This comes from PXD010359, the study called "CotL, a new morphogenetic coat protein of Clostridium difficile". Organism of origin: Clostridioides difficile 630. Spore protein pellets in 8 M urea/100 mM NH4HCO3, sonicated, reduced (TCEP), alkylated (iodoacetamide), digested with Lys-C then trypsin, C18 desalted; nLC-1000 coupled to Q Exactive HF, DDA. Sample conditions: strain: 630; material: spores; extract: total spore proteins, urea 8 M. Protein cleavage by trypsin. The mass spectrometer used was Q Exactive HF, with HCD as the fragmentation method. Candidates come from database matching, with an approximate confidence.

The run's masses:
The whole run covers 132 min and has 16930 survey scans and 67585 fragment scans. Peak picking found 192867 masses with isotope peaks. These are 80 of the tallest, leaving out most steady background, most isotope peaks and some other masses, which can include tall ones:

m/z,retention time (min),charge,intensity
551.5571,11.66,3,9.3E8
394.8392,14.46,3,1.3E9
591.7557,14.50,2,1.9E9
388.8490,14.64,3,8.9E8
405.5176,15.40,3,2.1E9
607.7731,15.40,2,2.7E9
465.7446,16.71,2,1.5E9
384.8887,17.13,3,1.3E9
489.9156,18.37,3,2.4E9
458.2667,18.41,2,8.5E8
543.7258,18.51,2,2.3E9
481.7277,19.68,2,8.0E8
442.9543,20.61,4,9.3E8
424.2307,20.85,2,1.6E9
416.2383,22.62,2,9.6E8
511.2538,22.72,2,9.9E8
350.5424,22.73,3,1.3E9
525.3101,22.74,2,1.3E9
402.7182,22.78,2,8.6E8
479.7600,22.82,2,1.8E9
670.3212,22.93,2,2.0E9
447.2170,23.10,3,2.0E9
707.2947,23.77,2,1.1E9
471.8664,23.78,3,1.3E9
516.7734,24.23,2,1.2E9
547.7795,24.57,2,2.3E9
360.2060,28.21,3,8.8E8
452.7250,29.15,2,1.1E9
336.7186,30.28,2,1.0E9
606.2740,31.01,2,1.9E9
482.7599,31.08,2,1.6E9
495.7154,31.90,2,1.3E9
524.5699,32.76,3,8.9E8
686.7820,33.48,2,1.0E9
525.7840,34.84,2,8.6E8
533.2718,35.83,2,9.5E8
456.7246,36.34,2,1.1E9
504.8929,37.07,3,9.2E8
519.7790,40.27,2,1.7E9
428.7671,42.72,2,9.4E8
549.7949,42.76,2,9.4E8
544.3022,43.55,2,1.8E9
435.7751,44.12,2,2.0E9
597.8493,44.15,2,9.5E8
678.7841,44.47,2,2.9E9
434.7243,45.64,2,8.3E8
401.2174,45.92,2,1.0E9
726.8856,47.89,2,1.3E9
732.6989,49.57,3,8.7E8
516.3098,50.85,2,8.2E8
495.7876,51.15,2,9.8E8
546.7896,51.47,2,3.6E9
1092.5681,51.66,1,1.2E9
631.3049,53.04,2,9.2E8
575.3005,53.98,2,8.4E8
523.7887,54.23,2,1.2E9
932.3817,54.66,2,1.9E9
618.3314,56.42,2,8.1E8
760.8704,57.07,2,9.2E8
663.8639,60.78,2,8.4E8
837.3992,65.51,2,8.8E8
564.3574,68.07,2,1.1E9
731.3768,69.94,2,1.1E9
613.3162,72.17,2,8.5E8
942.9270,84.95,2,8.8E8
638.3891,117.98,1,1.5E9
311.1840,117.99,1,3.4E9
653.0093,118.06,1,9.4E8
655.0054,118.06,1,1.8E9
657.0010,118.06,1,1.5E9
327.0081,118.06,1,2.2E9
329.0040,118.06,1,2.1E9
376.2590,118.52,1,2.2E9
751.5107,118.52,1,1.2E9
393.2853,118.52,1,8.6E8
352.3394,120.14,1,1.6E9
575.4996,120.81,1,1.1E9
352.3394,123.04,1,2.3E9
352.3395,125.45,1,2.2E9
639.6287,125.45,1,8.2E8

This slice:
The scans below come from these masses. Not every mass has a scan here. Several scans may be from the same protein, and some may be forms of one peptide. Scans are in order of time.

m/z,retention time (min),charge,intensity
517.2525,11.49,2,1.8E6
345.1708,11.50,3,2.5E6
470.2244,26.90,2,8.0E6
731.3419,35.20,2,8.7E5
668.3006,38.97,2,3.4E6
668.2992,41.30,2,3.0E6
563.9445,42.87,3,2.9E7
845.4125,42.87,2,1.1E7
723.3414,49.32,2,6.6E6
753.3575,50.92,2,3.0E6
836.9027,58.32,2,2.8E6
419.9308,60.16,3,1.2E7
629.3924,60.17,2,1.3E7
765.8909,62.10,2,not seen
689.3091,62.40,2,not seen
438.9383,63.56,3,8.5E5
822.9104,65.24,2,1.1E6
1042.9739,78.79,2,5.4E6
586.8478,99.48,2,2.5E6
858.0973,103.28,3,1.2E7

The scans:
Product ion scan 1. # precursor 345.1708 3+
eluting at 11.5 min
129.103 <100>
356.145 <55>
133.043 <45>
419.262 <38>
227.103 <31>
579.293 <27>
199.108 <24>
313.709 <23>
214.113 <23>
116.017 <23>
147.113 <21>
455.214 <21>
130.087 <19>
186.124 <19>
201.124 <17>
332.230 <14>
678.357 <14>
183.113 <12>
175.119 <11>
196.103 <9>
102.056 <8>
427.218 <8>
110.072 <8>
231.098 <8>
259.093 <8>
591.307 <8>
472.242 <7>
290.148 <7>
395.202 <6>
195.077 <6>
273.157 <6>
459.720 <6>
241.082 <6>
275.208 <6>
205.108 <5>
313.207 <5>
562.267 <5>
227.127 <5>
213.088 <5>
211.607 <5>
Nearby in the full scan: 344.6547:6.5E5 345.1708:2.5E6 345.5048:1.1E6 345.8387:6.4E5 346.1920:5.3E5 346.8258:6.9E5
Peptide matches:
#1 PEEVC[Carbamidomethyl]SGKK: almost certain, 99%
Peak identities: 102.06 [imm. E], 129.10 [y1-H2O], 130.09 [y1-NH3], 133.04 [imm. C(cam)], 147.11 [y1], 186.12 [GK internal], 199.11 [a2], 227.10 [b2], 231.10 [EE-CO internal], 241.08 [EE-H2O internal], 259.09 [EE internal], 273.16 [SGK internal], 275.21 [y2], 290.15 [y5 2+], 332.23 [y3], 356.15 [b3], 395.20 [y7-H2O 2+], 419.26 [y4], 427.22 [a4], 455.21 [b4], 459.72 [y8-H2O 2+], 562.27 [y5-NH3], 579.29 [y5], 678.36 [y6]

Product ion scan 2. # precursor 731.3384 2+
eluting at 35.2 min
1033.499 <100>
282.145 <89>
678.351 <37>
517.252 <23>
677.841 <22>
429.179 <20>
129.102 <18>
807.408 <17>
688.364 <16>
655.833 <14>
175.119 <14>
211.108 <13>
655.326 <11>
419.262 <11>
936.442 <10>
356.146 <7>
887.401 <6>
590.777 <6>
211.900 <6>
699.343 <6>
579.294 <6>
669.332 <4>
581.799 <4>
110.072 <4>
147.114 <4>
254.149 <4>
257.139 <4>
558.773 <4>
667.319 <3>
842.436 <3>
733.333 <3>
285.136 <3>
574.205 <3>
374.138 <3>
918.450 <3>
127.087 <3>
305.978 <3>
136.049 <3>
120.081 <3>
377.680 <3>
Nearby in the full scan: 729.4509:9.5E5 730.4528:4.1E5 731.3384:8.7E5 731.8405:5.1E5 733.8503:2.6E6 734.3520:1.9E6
Against scan 1, the neutral mass is about 428.17 Da heavier. Shared peaks include scan 1's y1, y4, y5 and y6.
Peptide matches:
#1 LN[Ammonia-loss]AM[Oxidation]PEEVC[Carbamidomethyl]SGKK: more likely than not, 75%
Peak identities: 129.10 [y1-H2O], 147.11 [y1], 211.11 [b2], 254.15 [a3], 282.15 [b3], 356.15 [PEE internal], 374.14 [M[Oxidation]PE internal], 419.26 [y4], 429.18 [b4], 517.25 [y9 2+], 558.77 [y10-CH4SO 2+], 579.29 [y5], 590.78 [y10 2+], 678.35 [y6], 699.34 [parent-CH4SO 2+], 807.41 [y7], 918.45 [y8-H2O], 936.44 [y8], 1033.50 [y9]

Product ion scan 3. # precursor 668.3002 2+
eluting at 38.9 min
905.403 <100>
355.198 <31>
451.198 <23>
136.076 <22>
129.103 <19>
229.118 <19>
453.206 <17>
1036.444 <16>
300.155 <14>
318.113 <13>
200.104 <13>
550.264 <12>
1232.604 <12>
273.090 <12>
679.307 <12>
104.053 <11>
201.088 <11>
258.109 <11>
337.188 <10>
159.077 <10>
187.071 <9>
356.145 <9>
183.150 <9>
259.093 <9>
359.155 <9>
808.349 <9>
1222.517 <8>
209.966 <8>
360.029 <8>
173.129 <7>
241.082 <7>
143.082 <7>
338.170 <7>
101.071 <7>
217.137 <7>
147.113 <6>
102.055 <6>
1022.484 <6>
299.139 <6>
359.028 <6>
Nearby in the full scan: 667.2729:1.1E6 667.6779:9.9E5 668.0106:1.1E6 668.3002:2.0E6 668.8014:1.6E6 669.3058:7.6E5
Peptide matches:
#1 LN[Deamidated]AMPEEVC[Carbamidomethyl]SGK: almost certain, 99%
Peak identities: 102.06 [imm. E], 104.05 [imm. M], 129.10 [y1-H2O], 147.11 [y1], 159.08 [N[Deamidated]A-CO internal], 187.07 [N[Deamidated]A internal], 229.12 [b2], 241.08 [EE-H2O internal], 259.09 [EE internal], 300.16 [b3], 318.11 [N[Deamidated]AM internal], 356.15 [PEE internal], 451.20 [y4], 453.21 [y8 2+], 550.26 [y5], 679.31 [y6], 808.35 [y7], 905.40 [y8], 1036.44 [y9], 1222.52 [y11]

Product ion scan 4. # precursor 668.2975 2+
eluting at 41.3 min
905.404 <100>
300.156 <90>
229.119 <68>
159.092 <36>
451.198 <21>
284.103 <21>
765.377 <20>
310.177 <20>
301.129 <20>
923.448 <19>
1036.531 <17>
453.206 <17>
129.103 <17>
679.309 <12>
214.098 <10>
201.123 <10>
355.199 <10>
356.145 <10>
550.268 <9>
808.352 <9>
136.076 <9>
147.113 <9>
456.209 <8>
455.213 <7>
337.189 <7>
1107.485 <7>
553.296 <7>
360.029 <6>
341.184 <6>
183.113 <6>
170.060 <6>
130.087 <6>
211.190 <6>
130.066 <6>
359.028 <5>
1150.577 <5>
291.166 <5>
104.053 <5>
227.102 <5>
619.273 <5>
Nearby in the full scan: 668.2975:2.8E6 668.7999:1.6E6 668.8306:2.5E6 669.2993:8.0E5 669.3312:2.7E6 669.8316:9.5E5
Same precursor as scan 3, but 2 min later. Shared peaks include that scan's b3, y1, y4, y5, y6, y7, y8 and y8 2+.
Peptide matches:
#1 LN[Deamidated]AMPEEVC[Carbamidomethyl]SGK: almost certain, 98%
Peak identities: 104.05 [imm. M], 129.10 [y1-H2O], 130.09 [y1-NH3], 147.11 [y1], 201.12 [a2], 227.10 [PE internal], 229.12 [b2], 291.17 [y3], 300.16 [b3], 356.15 [PEE internal], 451.20 [y4], 453.21 [y8 2+], 455.21 [PEEV internal], 550.27 [y5], 679.31 [y6], 808.35 [y7], 905.40 [y8], 1107.49 [y10]

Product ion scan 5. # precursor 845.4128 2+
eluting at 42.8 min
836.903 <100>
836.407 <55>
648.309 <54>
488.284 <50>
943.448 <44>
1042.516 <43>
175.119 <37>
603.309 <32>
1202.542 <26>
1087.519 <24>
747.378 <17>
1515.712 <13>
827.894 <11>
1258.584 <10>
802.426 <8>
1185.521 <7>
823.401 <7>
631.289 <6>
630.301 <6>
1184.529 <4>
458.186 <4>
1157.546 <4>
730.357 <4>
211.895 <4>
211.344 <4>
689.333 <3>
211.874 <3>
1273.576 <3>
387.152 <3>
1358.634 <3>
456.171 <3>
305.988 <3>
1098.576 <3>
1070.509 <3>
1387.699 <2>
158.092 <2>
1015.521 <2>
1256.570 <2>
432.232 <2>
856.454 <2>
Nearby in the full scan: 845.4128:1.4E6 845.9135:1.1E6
Peptide matches:
#1 QFRTDVPAGDDALER: almost certain, 99%
Peak identities: 158.09 [y1-NH3], 175.12 [y1], 432.23 [b3], 456.17 [PAGDD internal], 488.28 [y4], 603.31 [y5], 630.30 [b5-H2O], 631.29 [b5-NH3], 648.31 [b5], 730.36 [b6-NH3], 747.38 [b6], 836.41 [parent-H2O 2+], 836.90 [parent-NH3 2+], 943.45 [y9], 1042.52 [y10], 1087.52 [b10], 1157.55 [y11], 1184.53 [b11-H2O], 1185.52 [b11-NH3], 1202.54 [b11], 1256.57 [b12-NH3], 1258.58 [y12], 1273.58 [b12], 1515.71 [b14]

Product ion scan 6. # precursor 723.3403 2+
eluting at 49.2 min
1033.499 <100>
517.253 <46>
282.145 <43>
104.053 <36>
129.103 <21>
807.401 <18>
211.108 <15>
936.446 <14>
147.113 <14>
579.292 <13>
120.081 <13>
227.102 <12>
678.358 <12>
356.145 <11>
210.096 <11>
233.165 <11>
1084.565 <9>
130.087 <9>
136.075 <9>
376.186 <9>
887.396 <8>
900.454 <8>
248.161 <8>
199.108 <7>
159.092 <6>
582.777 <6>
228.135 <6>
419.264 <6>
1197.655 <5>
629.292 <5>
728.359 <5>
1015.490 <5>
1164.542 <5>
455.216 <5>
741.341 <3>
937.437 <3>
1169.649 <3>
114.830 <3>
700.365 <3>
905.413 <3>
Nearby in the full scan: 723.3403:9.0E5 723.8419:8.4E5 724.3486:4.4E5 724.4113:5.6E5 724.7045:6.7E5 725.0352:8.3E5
Against scan 1, this peptide measures about 412.18 Da heavier. Shared peaks include scan 1's y1, y4, y5 and y6.
Peptide matches:
#1 LN[Ammonia-loss]AMPEEVC[Carbamidomethyl]SGKK: more likely than not, 70%
Peak identities: 104.05 [imm. M], 129.10 [y1-H2O], 130.09 [y1-NH3], 147.11 [y1], 199.11 [PE-CO internal], 211.11 [b2], 227.10 [PE internal], 282.15 [b3], 356.15 [PEE internal], 419.26 [y4], 455.22 [PEEV internal], 517.25 [y9 2+], 579.29 [y5], 582.78 [y10 2+], 678.36 [y6], 807.40 [y7], 936.45 [y8], 1015.49 [y9-H2O], 1033.50 [y9], 1164.54 [y10]

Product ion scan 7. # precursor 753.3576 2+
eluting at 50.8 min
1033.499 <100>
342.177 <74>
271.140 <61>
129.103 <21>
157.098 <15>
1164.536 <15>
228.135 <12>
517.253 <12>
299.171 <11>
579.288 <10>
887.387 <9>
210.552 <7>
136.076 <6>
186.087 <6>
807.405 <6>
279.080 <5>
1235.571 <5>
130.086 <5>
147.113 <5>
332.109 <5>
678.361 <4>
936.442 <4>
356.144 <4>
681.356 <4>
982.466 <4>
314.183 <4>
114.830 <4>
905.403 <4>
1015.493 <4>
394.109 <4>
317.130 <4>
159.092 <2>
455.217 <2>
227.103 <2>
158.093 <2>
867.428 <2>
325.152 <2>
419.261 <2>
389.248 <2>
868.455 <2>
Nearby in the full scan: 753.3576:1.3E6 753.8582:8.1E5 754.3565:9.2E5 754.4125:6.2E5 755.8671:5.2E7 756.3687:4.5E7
Relative to scan 1, this peptide measures about 472.21 Da heavier. The peaks in common include that scan's y1, y4, y5 and y6.
Peptide matches:
#1 [Carbamyl]-LNAMPEEVC[Carbamidomethyl]SGKK: highly likely, 85%
Peak identities: 129.10 [a1], 130.09 [y1-NH3], 147.11 [y1], 157.10 [b1], 158.09 [NA-CO internal], 186.09 [NA internal], 227.10 [PE internal], 271.14 [b2], 314.18 [a3], 317.13 [NAM internal], 325.15 [b3-NH3], 342.18 [b3], 356.14 [PEE internal], 419.26 [y4], 455.22 [PEEV internal], 517.25 [y9 2+], 579.29 [y5], 678.36 [y6], 807.41 [y7], 936.44 [y8], 1015.49 [y9-H2O], 1033.50 [y9], 1164.54 [y10], 1235.57 [y11]

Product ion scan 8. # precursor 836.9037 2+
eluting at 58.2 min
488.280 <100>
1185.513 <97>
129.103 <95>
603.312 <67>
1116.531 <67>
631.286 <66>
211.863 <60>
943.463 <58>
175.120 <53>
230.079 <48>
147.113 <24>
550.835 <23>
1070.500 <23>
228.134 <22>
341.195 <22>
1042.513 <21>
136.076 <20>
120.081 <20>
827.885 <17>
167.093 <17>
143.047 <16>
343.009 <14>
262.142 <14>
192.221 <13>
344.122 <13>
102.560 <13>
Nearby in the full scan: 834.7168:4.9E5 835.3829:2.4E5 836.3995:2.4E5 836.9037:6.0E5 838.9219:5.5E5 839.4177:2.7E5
Compared with scan 5, the neutral mass is about 17.02 Da lighter. The peaks in common include scan 5's y1, y4, y5, y9 and y10. Shifted by that mass: that scan's b5 to 631.29, b10 to 1070.50, b11 to 1185.51.
Peptide matches:
#1 [Gln->pyro-Glu]-QFRTDVPAGDDALER: highly likely, 90%
Peak identities: 120.08 [imm. F], 175.12 [y1], 488.28 [y4], 603.31 [y5], 631.29 [b5], 827.89 [parent-H2O 2+], 943.46 [y9], 1042.51 [y10], 1070.50 [b10], 1185.51 [b11]

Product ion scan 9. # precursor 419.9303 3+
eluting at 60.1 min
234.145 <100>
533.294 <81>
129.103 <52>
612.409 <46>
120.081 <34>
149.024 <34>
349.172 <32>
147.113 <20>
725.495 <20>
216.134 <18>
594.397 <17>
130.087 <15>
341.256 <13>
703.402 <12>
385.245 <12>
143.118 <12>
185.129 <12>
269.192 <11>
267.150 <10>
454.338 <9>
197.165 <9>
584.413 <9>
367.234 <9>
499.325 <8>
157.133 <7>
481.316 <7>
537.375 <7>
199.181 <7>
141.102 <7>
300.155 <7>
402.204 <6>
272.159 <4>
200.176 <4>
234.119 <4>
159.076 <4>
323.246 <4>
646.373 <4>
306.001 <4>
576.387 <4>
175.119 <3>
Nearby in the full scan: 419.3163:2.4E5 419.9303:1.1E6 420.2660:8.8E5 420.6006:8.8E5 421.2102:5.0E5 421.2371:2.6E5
Peptide matches:
#1 KVLLTGILADSK: almost certain, 99%
Peak identities: 129.10 [y1-H2O], 130.09 [y1-NH3], 147.11 [y1], 157.13 [LA-CO internal], 159.08 [TG internal], 185.13 [LA internal], 200.18 [a2], 216.13 [y2-H2O], 234.15 [y2], 267.15 [y5 2+], 269.19 [b5-H2O 2+], 272.16 [LTG internal], 300.16 [LAD internal], 323.25 [b3-H2O], 341.26 [b3], 349.17 [y3], 385.25 [LLTG internal], 402.20 [y4-H2O], 454.34 [b4], 533.29 [y5], 537.38 [b5-H2O], 584.41 [a6], 594.40 [b6-H2O], 612.41 [b6], 646.37 [y6], 703.40 [y7], 725.50 [b7]

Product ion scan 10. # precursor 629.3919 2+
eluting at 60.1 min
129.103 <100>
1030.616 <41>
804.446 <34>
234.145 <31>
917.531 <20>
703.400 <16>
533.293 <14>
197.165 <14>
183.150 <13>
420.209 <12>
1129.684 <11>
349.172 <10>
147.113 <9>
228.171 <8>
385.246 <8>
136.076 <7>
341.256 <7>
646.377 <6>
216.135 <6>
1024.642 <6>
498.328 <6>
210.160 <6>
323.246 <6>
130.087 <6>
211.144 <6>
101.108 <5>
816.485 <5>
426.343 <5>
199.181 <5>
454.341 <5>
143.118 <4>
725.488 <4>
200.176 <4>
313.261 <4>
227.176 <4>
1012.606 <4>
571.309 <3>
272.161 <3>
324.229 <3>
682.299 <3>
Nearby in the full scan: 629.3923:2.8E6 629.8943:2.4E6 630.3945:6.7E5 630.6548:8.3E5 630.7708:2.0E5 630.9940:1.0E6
The same neutral mass as scan 9, in a different charge state and at about the same time. Shared peaks include scan 9's b4, b7, y1, y2, y3, y5, y6 and y7.
Peptide matches:
#1 KVLLTGILADSK: almost certain, 99%
Peak identities: 101.11 [a1], 129.10 [y1-H2O], 130.09 [y1-NH3], 147.11 [y1], 199.18 [LL-CO internal], 200.18 [a2], 210.16 [b2-H2O], 211.14 [b2-NH3], 216.14 [y2-H2O], 227.18 [LL internal], 228.17 [b2], 234.15 [y2], 272.16 [LTG internal], 313.26 [a3], 323.25 [b3-H2O], 324.23 [b3-NH3], 341.26 [b3], 349.17 [y3], 385.25 [LLTG internal], 420.21 [y4], 426.34 [a4], 454.34 [b4], 533.29 [y5], 646.38 [y6], 703.40 [y7], 725.49 [b7], 804.45 [y8], 917.53 [y9], 1012.61 [y10-H2O], 1024.64 [b10], 1030.62 [y10], 1129.68 [y11]

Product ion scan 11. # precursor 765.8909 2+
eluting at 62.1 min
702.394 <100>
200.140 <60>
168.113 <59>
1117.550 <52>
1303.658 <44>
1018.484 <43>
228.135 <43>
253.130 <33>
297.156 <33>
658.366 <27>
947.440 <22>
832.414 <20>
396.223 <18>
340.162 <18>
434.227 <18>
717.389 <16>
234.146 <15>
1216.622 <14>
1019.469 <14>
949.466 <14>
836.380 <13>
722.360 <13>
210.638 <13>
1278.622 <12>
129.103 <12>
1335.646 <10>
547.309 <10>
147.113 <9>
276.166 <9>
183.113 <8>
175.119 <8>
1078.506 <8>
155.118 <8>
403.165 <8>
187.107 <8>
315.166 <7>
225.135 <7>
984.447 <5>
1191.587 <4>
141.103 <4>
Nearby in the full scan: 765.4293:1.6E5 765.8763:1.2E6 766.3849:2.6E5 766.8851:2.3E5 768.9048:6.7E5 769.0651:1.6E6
Peptide matches:
#1 NISVVADDLAQETR: almost certain, 99%
Peak identities: 175.12 [y1], 187.11 [SV internal], 200.14 [a2], 228.14 [b2], 276.17 [y2], 297.16 [b3-H2O], 315.17 [b3], 396.22 [b4-H2O], 717.39 [y6], 832.41 [y7], 947.44 [y8], 1018.48 [y9], 1117.55 [y10], 1216.62 [y11], 1303.66 [y12]

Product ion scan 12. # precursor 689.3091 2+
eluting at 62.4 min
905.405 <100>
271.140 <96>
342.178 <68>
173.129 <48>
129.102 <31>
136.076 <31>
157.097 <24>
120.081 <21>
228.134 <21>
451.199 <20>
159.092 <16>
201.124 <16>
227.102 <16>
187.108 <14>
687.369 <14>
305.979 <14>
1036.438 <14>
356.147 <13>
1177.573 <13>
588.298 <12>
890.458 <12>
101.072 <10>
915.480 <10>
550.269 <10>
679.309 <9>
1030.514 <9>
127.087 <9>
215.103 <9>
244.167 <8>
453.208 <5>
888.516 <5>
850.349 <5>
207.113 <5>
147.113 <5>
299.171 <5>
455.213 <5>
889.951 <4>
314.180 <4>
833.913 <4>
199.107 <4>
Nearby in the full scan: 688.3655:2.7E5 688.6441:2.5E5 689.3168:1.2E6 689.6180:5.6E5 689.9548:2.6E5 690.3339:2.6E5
Relative to scan 7, this peptide measures about 128.10 Da lighter. Recurring here: scan 7's b1, b2, b3 and y1. Moved by the same mass, divided by the ion's charge: that scan's y5 to 451.20 (y4 here), y6 to 550.27 (y5 here), y7 to 679.31 (y6 here), y9 to 905.41 (y8 here), y9 2+ to 453.21 (y8 2+ here).
Peptide matches:
#1 [Carbamyl]-LNAMPEEVC[Carbamidomethyl]SGK: highly likely, 90%
Peak identities: 129.10 [a1], 147.11 [y1], 157.10 [b1], 187.11 [y2-NH3], 199.11 [PE-CO internal], 227.10 [PE internal], 271.14 [b2], 314.18 [a3], 342.18 [b3], 356.15 [PEE internal], 451.20 [y4], 453.21 [y8 2+], 455.21 [PEEV internal], 550.27 [y5], 679.31 [y6], 905.41 [y8], 1036.44 [y9]

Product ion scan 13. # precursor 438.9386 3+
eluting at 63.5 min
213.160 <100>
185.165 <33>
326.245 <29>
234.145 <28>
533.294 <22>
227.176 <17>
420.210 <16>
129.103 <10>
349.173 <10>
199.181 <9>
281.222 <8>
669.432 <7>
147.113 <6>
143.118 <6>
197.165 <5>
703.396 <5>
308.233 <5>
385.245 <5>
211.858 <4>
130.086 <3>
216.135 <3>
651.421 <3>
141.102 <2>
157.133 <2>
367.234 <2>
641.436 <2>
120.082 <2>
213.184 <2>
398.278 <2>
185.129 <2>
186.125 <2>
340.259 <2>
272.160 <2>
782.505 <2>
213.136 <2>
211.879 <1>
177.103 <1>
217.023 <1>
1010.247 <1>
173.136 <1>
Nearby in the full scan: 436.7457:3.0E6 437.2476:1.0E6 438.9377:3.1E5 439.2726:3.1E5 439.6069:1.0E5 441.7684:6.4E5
Against scan 10, this peptide measures about 57.02 Da heavier. Recurring here: that scan's y1, y2, y3, y4, y5 and y7. Moved by the same mass: that scan's b3 to 398.28, b7 to 782.51.
Peptide matches:
#1 [Carbamidomethyl]-KVLLTGILADSK: more likely than not, 70%
#2 K[Carbamidomethyl]VLLTGILADSK: less likely, 20%
Positional isomers that this scan does not fully resolve.
Peak identities for the first candidate: 129.10 [y1-H2O], 130.09 [y1-NH3], 147.11 [y1], 186.13 [b1], 216.14 [y2-H2O], 234.15 [y2], 272.16 [LTG internal], 326.25 [VLL internal], 349.17 [y3], 385.25 [LLTG internal], 398.28 [b3], 420.21 [y4], 533.29 [y5], 641.44 [a6], 651.42 [b6-H2O], 669.43 [b6], 703.40 [y7], 782.51 [b7]

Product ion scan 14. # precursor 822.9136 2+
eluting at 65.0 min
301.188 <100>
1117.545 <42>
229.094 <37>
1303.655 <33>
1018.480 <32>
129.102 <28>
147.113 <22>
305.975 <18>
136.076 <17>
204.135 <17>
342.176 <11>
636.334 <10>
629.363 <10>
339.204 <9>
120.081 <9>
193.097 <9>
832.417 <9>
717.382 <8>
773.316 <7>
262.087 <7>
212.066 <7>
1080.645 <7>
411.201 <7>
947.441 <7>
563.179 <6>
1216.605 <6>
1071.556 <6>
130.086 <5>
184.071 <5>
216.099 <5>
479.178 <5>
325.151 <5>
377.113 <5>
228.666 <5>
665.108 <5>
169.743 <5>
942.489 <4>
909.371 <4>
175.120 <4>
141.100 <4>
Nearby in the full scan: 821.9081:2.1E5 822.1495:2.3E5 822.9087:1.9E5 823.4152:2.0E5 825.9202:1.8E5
Compared with scan 11, the neutral mass is about 114.05 Da heavier. Recurring here: that scan's y1, y6, y7, y8, y9, y10, y11 and y12. Shifted by that mass: that scan's b2 to 342.18 (b3 here).
Peptide matches:
#1 NNISVVADDLAQETR: almost certain, 99%
Peak identities: 175.12 [y1], 212.07 [b2-NH3], 229.09 [b2], 325.15 [b3-NH3], 342.18 [b3], 411.20 [b4-H2O], 717.38 [y6], 832.42 [y7], 947.44 [y8], 1018.48 [y9], 1117.55 [y10], 1216.61 [y11], 1303.66 [y12]

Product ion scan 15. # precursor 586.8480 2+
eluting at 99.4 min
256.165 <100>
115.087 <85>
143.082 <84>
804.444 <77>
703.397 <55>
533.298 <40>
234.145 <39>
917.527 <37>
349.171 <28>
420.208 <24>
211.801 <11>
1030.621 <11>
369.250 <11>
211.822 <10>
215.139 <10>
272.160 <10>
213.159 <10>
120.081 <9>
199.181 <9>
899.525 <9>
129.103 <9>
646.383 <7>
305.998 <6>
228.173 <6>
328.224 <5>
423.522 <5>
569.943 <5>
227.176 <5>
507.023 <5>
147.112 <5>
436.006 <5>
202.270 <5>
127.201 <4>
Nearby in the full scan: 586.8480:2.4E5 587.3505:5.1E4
Relative to scan 9, this peptide measures about 85.09 Da lighter. The peaks in common include that scan's y1, y2, y3, y5, y6 and y7. Shifted by that mass: that scan's b3 to 256.17 (b2 here), b4 to 369.25 (b3 here).
Peptide matches:
#1 [Carbamyl]-VLLTGILADSK: highly likely, 85%
Peak identities: 115.09 [a1], 129.10 [y1-H2O], 143.08 [b1], 147.11 [y1], 199.18 [LL-CO internal], 215.14 [LT internal], 227.18 [LL internal], 228.17 [a2], 234.15 [y2], 256.17 [b2], 272.16 [LTG internal], 328.22 [LLT internal], 349.17 [y3], 369.25 [b3], 420.21 [y4], 533.30 [y5], 646.38 [y6], 703.40 [y7], 804.44 [y8], 899.53 [y9-H2O], 917.53 [y9], 1030.62 [y10]

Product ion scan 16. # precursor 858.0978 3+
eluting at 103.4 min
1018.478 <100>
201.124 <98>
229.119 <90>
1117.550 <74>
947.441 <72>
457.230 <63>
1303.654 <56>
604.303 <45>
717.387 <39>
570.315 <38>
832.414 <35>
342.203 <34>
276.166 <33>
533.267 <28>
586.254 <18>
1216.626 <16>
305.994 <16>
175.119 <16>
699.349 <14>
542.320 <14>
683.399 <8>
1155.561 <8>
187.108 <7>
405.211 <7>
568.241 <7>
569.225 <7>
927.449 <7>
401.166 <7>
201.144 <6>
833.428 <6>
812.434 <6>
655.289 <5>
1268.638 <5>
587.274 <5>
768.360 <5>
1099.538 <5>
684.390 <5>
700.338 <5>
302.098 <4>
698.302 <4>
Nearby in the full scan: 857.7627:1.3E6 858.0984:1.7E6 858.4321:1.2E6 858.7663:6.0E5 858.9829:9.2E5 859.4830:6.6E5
Peptide matches:
#1 DILDILEDNNISVVADDLAQETR with an M+1 precursor: almost certain, 99%
Peak identities: 175.12 [y1], 187.11 [SV internal], 201.12 [a2], 229.12 [b2], 276.17 [y2], 302.10 [ADD internal], 342.20 [b3], 401.17 [VADD internal], 405.21 [y3], 457.23 [b4], 533.27 [y4], 542.32 [a5], 570.32 [b5], 587.27 [y5-NH3], 604.30 [y5], 683.40 [b6], 717.39 [y6], 812.43 [b7], 832.41 [y7], 947.44 [y8], 1018.48 [y9], 1099.54 [y10-H2O], 1117.55 [y10], 1155.56 [b10], 1216.63 [y11], 1268.64 [b11], 1303.65 [y12]

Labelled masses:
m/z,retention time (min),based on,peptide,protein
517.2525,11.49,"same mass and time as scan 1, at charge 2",PEEVC[Carbamidomethyl]SGKK,hadC
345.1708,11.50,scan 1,PEEVC[Carbamidomethyl]SGKK,hadC
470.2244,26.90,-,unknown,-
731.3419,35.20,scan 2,LN[Ammonia-loss]AM[Oxidation]PEEVC[Carbamidomethyl]SGKK (uncertain),"hadC, if the peptide is right"
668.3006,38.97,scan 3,LN[Deamidated]AMPEEVC[Carbamidomethyl]SGK,hadC
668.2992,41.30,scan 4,LN[Deamidated]AMPEEVC[Carbamidomethyl]SGK,hadC
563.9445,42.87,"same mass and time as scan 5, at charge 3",QFRTDVPAGDDALER,hadC
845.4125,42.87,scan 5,QFRTDVPAGDDALER,hadC
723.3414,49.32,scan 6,LN[Ammonia-loss]AMPEEVC[Carbamidomethyl]SGKK (uncertain),"hadC, if the peptide is right"
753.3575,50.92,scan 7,[Carbamyl]-LNAMPEEVC[Carbamidomethyl]SGKK,hadC
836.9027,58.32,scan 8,[Gln->pyro-Glu]-QFRTDVPAGDDALER,hadC
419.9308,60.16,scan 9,KVLLTGILADSK,hadC
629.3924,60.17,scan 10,KVLLTGILADSK,hadC
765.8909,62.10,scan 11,NISVVADDLAQETR,hadC
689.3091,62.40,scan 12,[Carbamyl]-LNAMPEEVC[Carbamidomethyl]SGK,hadC
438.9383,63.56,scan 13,[Carbamidomethyl]-KVLLTGILADSK (site uncertain),hadC
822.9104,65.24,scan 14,NNISVVADDLAQETR,hadC
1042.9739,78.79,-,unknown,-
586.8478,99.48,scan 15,[Carbamyl]-VLLTGILADSK,hadC
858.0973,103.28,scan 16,DILDILEDNNISVVADDLAQETR with an M+1 precursor,hadC

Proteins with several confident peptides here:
- Scans 1, 3, 4, 5, 7, 8, 9, 10, 11, 12, 13, 14, 15 and 16: 9 peptides of (R)-2-hydroxyisocaproyl-CoA dehydratase beta subunit (hadC, Q5U923). These scans cover residues 219-280 of its 375 residues. Scans 2 and 6 may belong here too.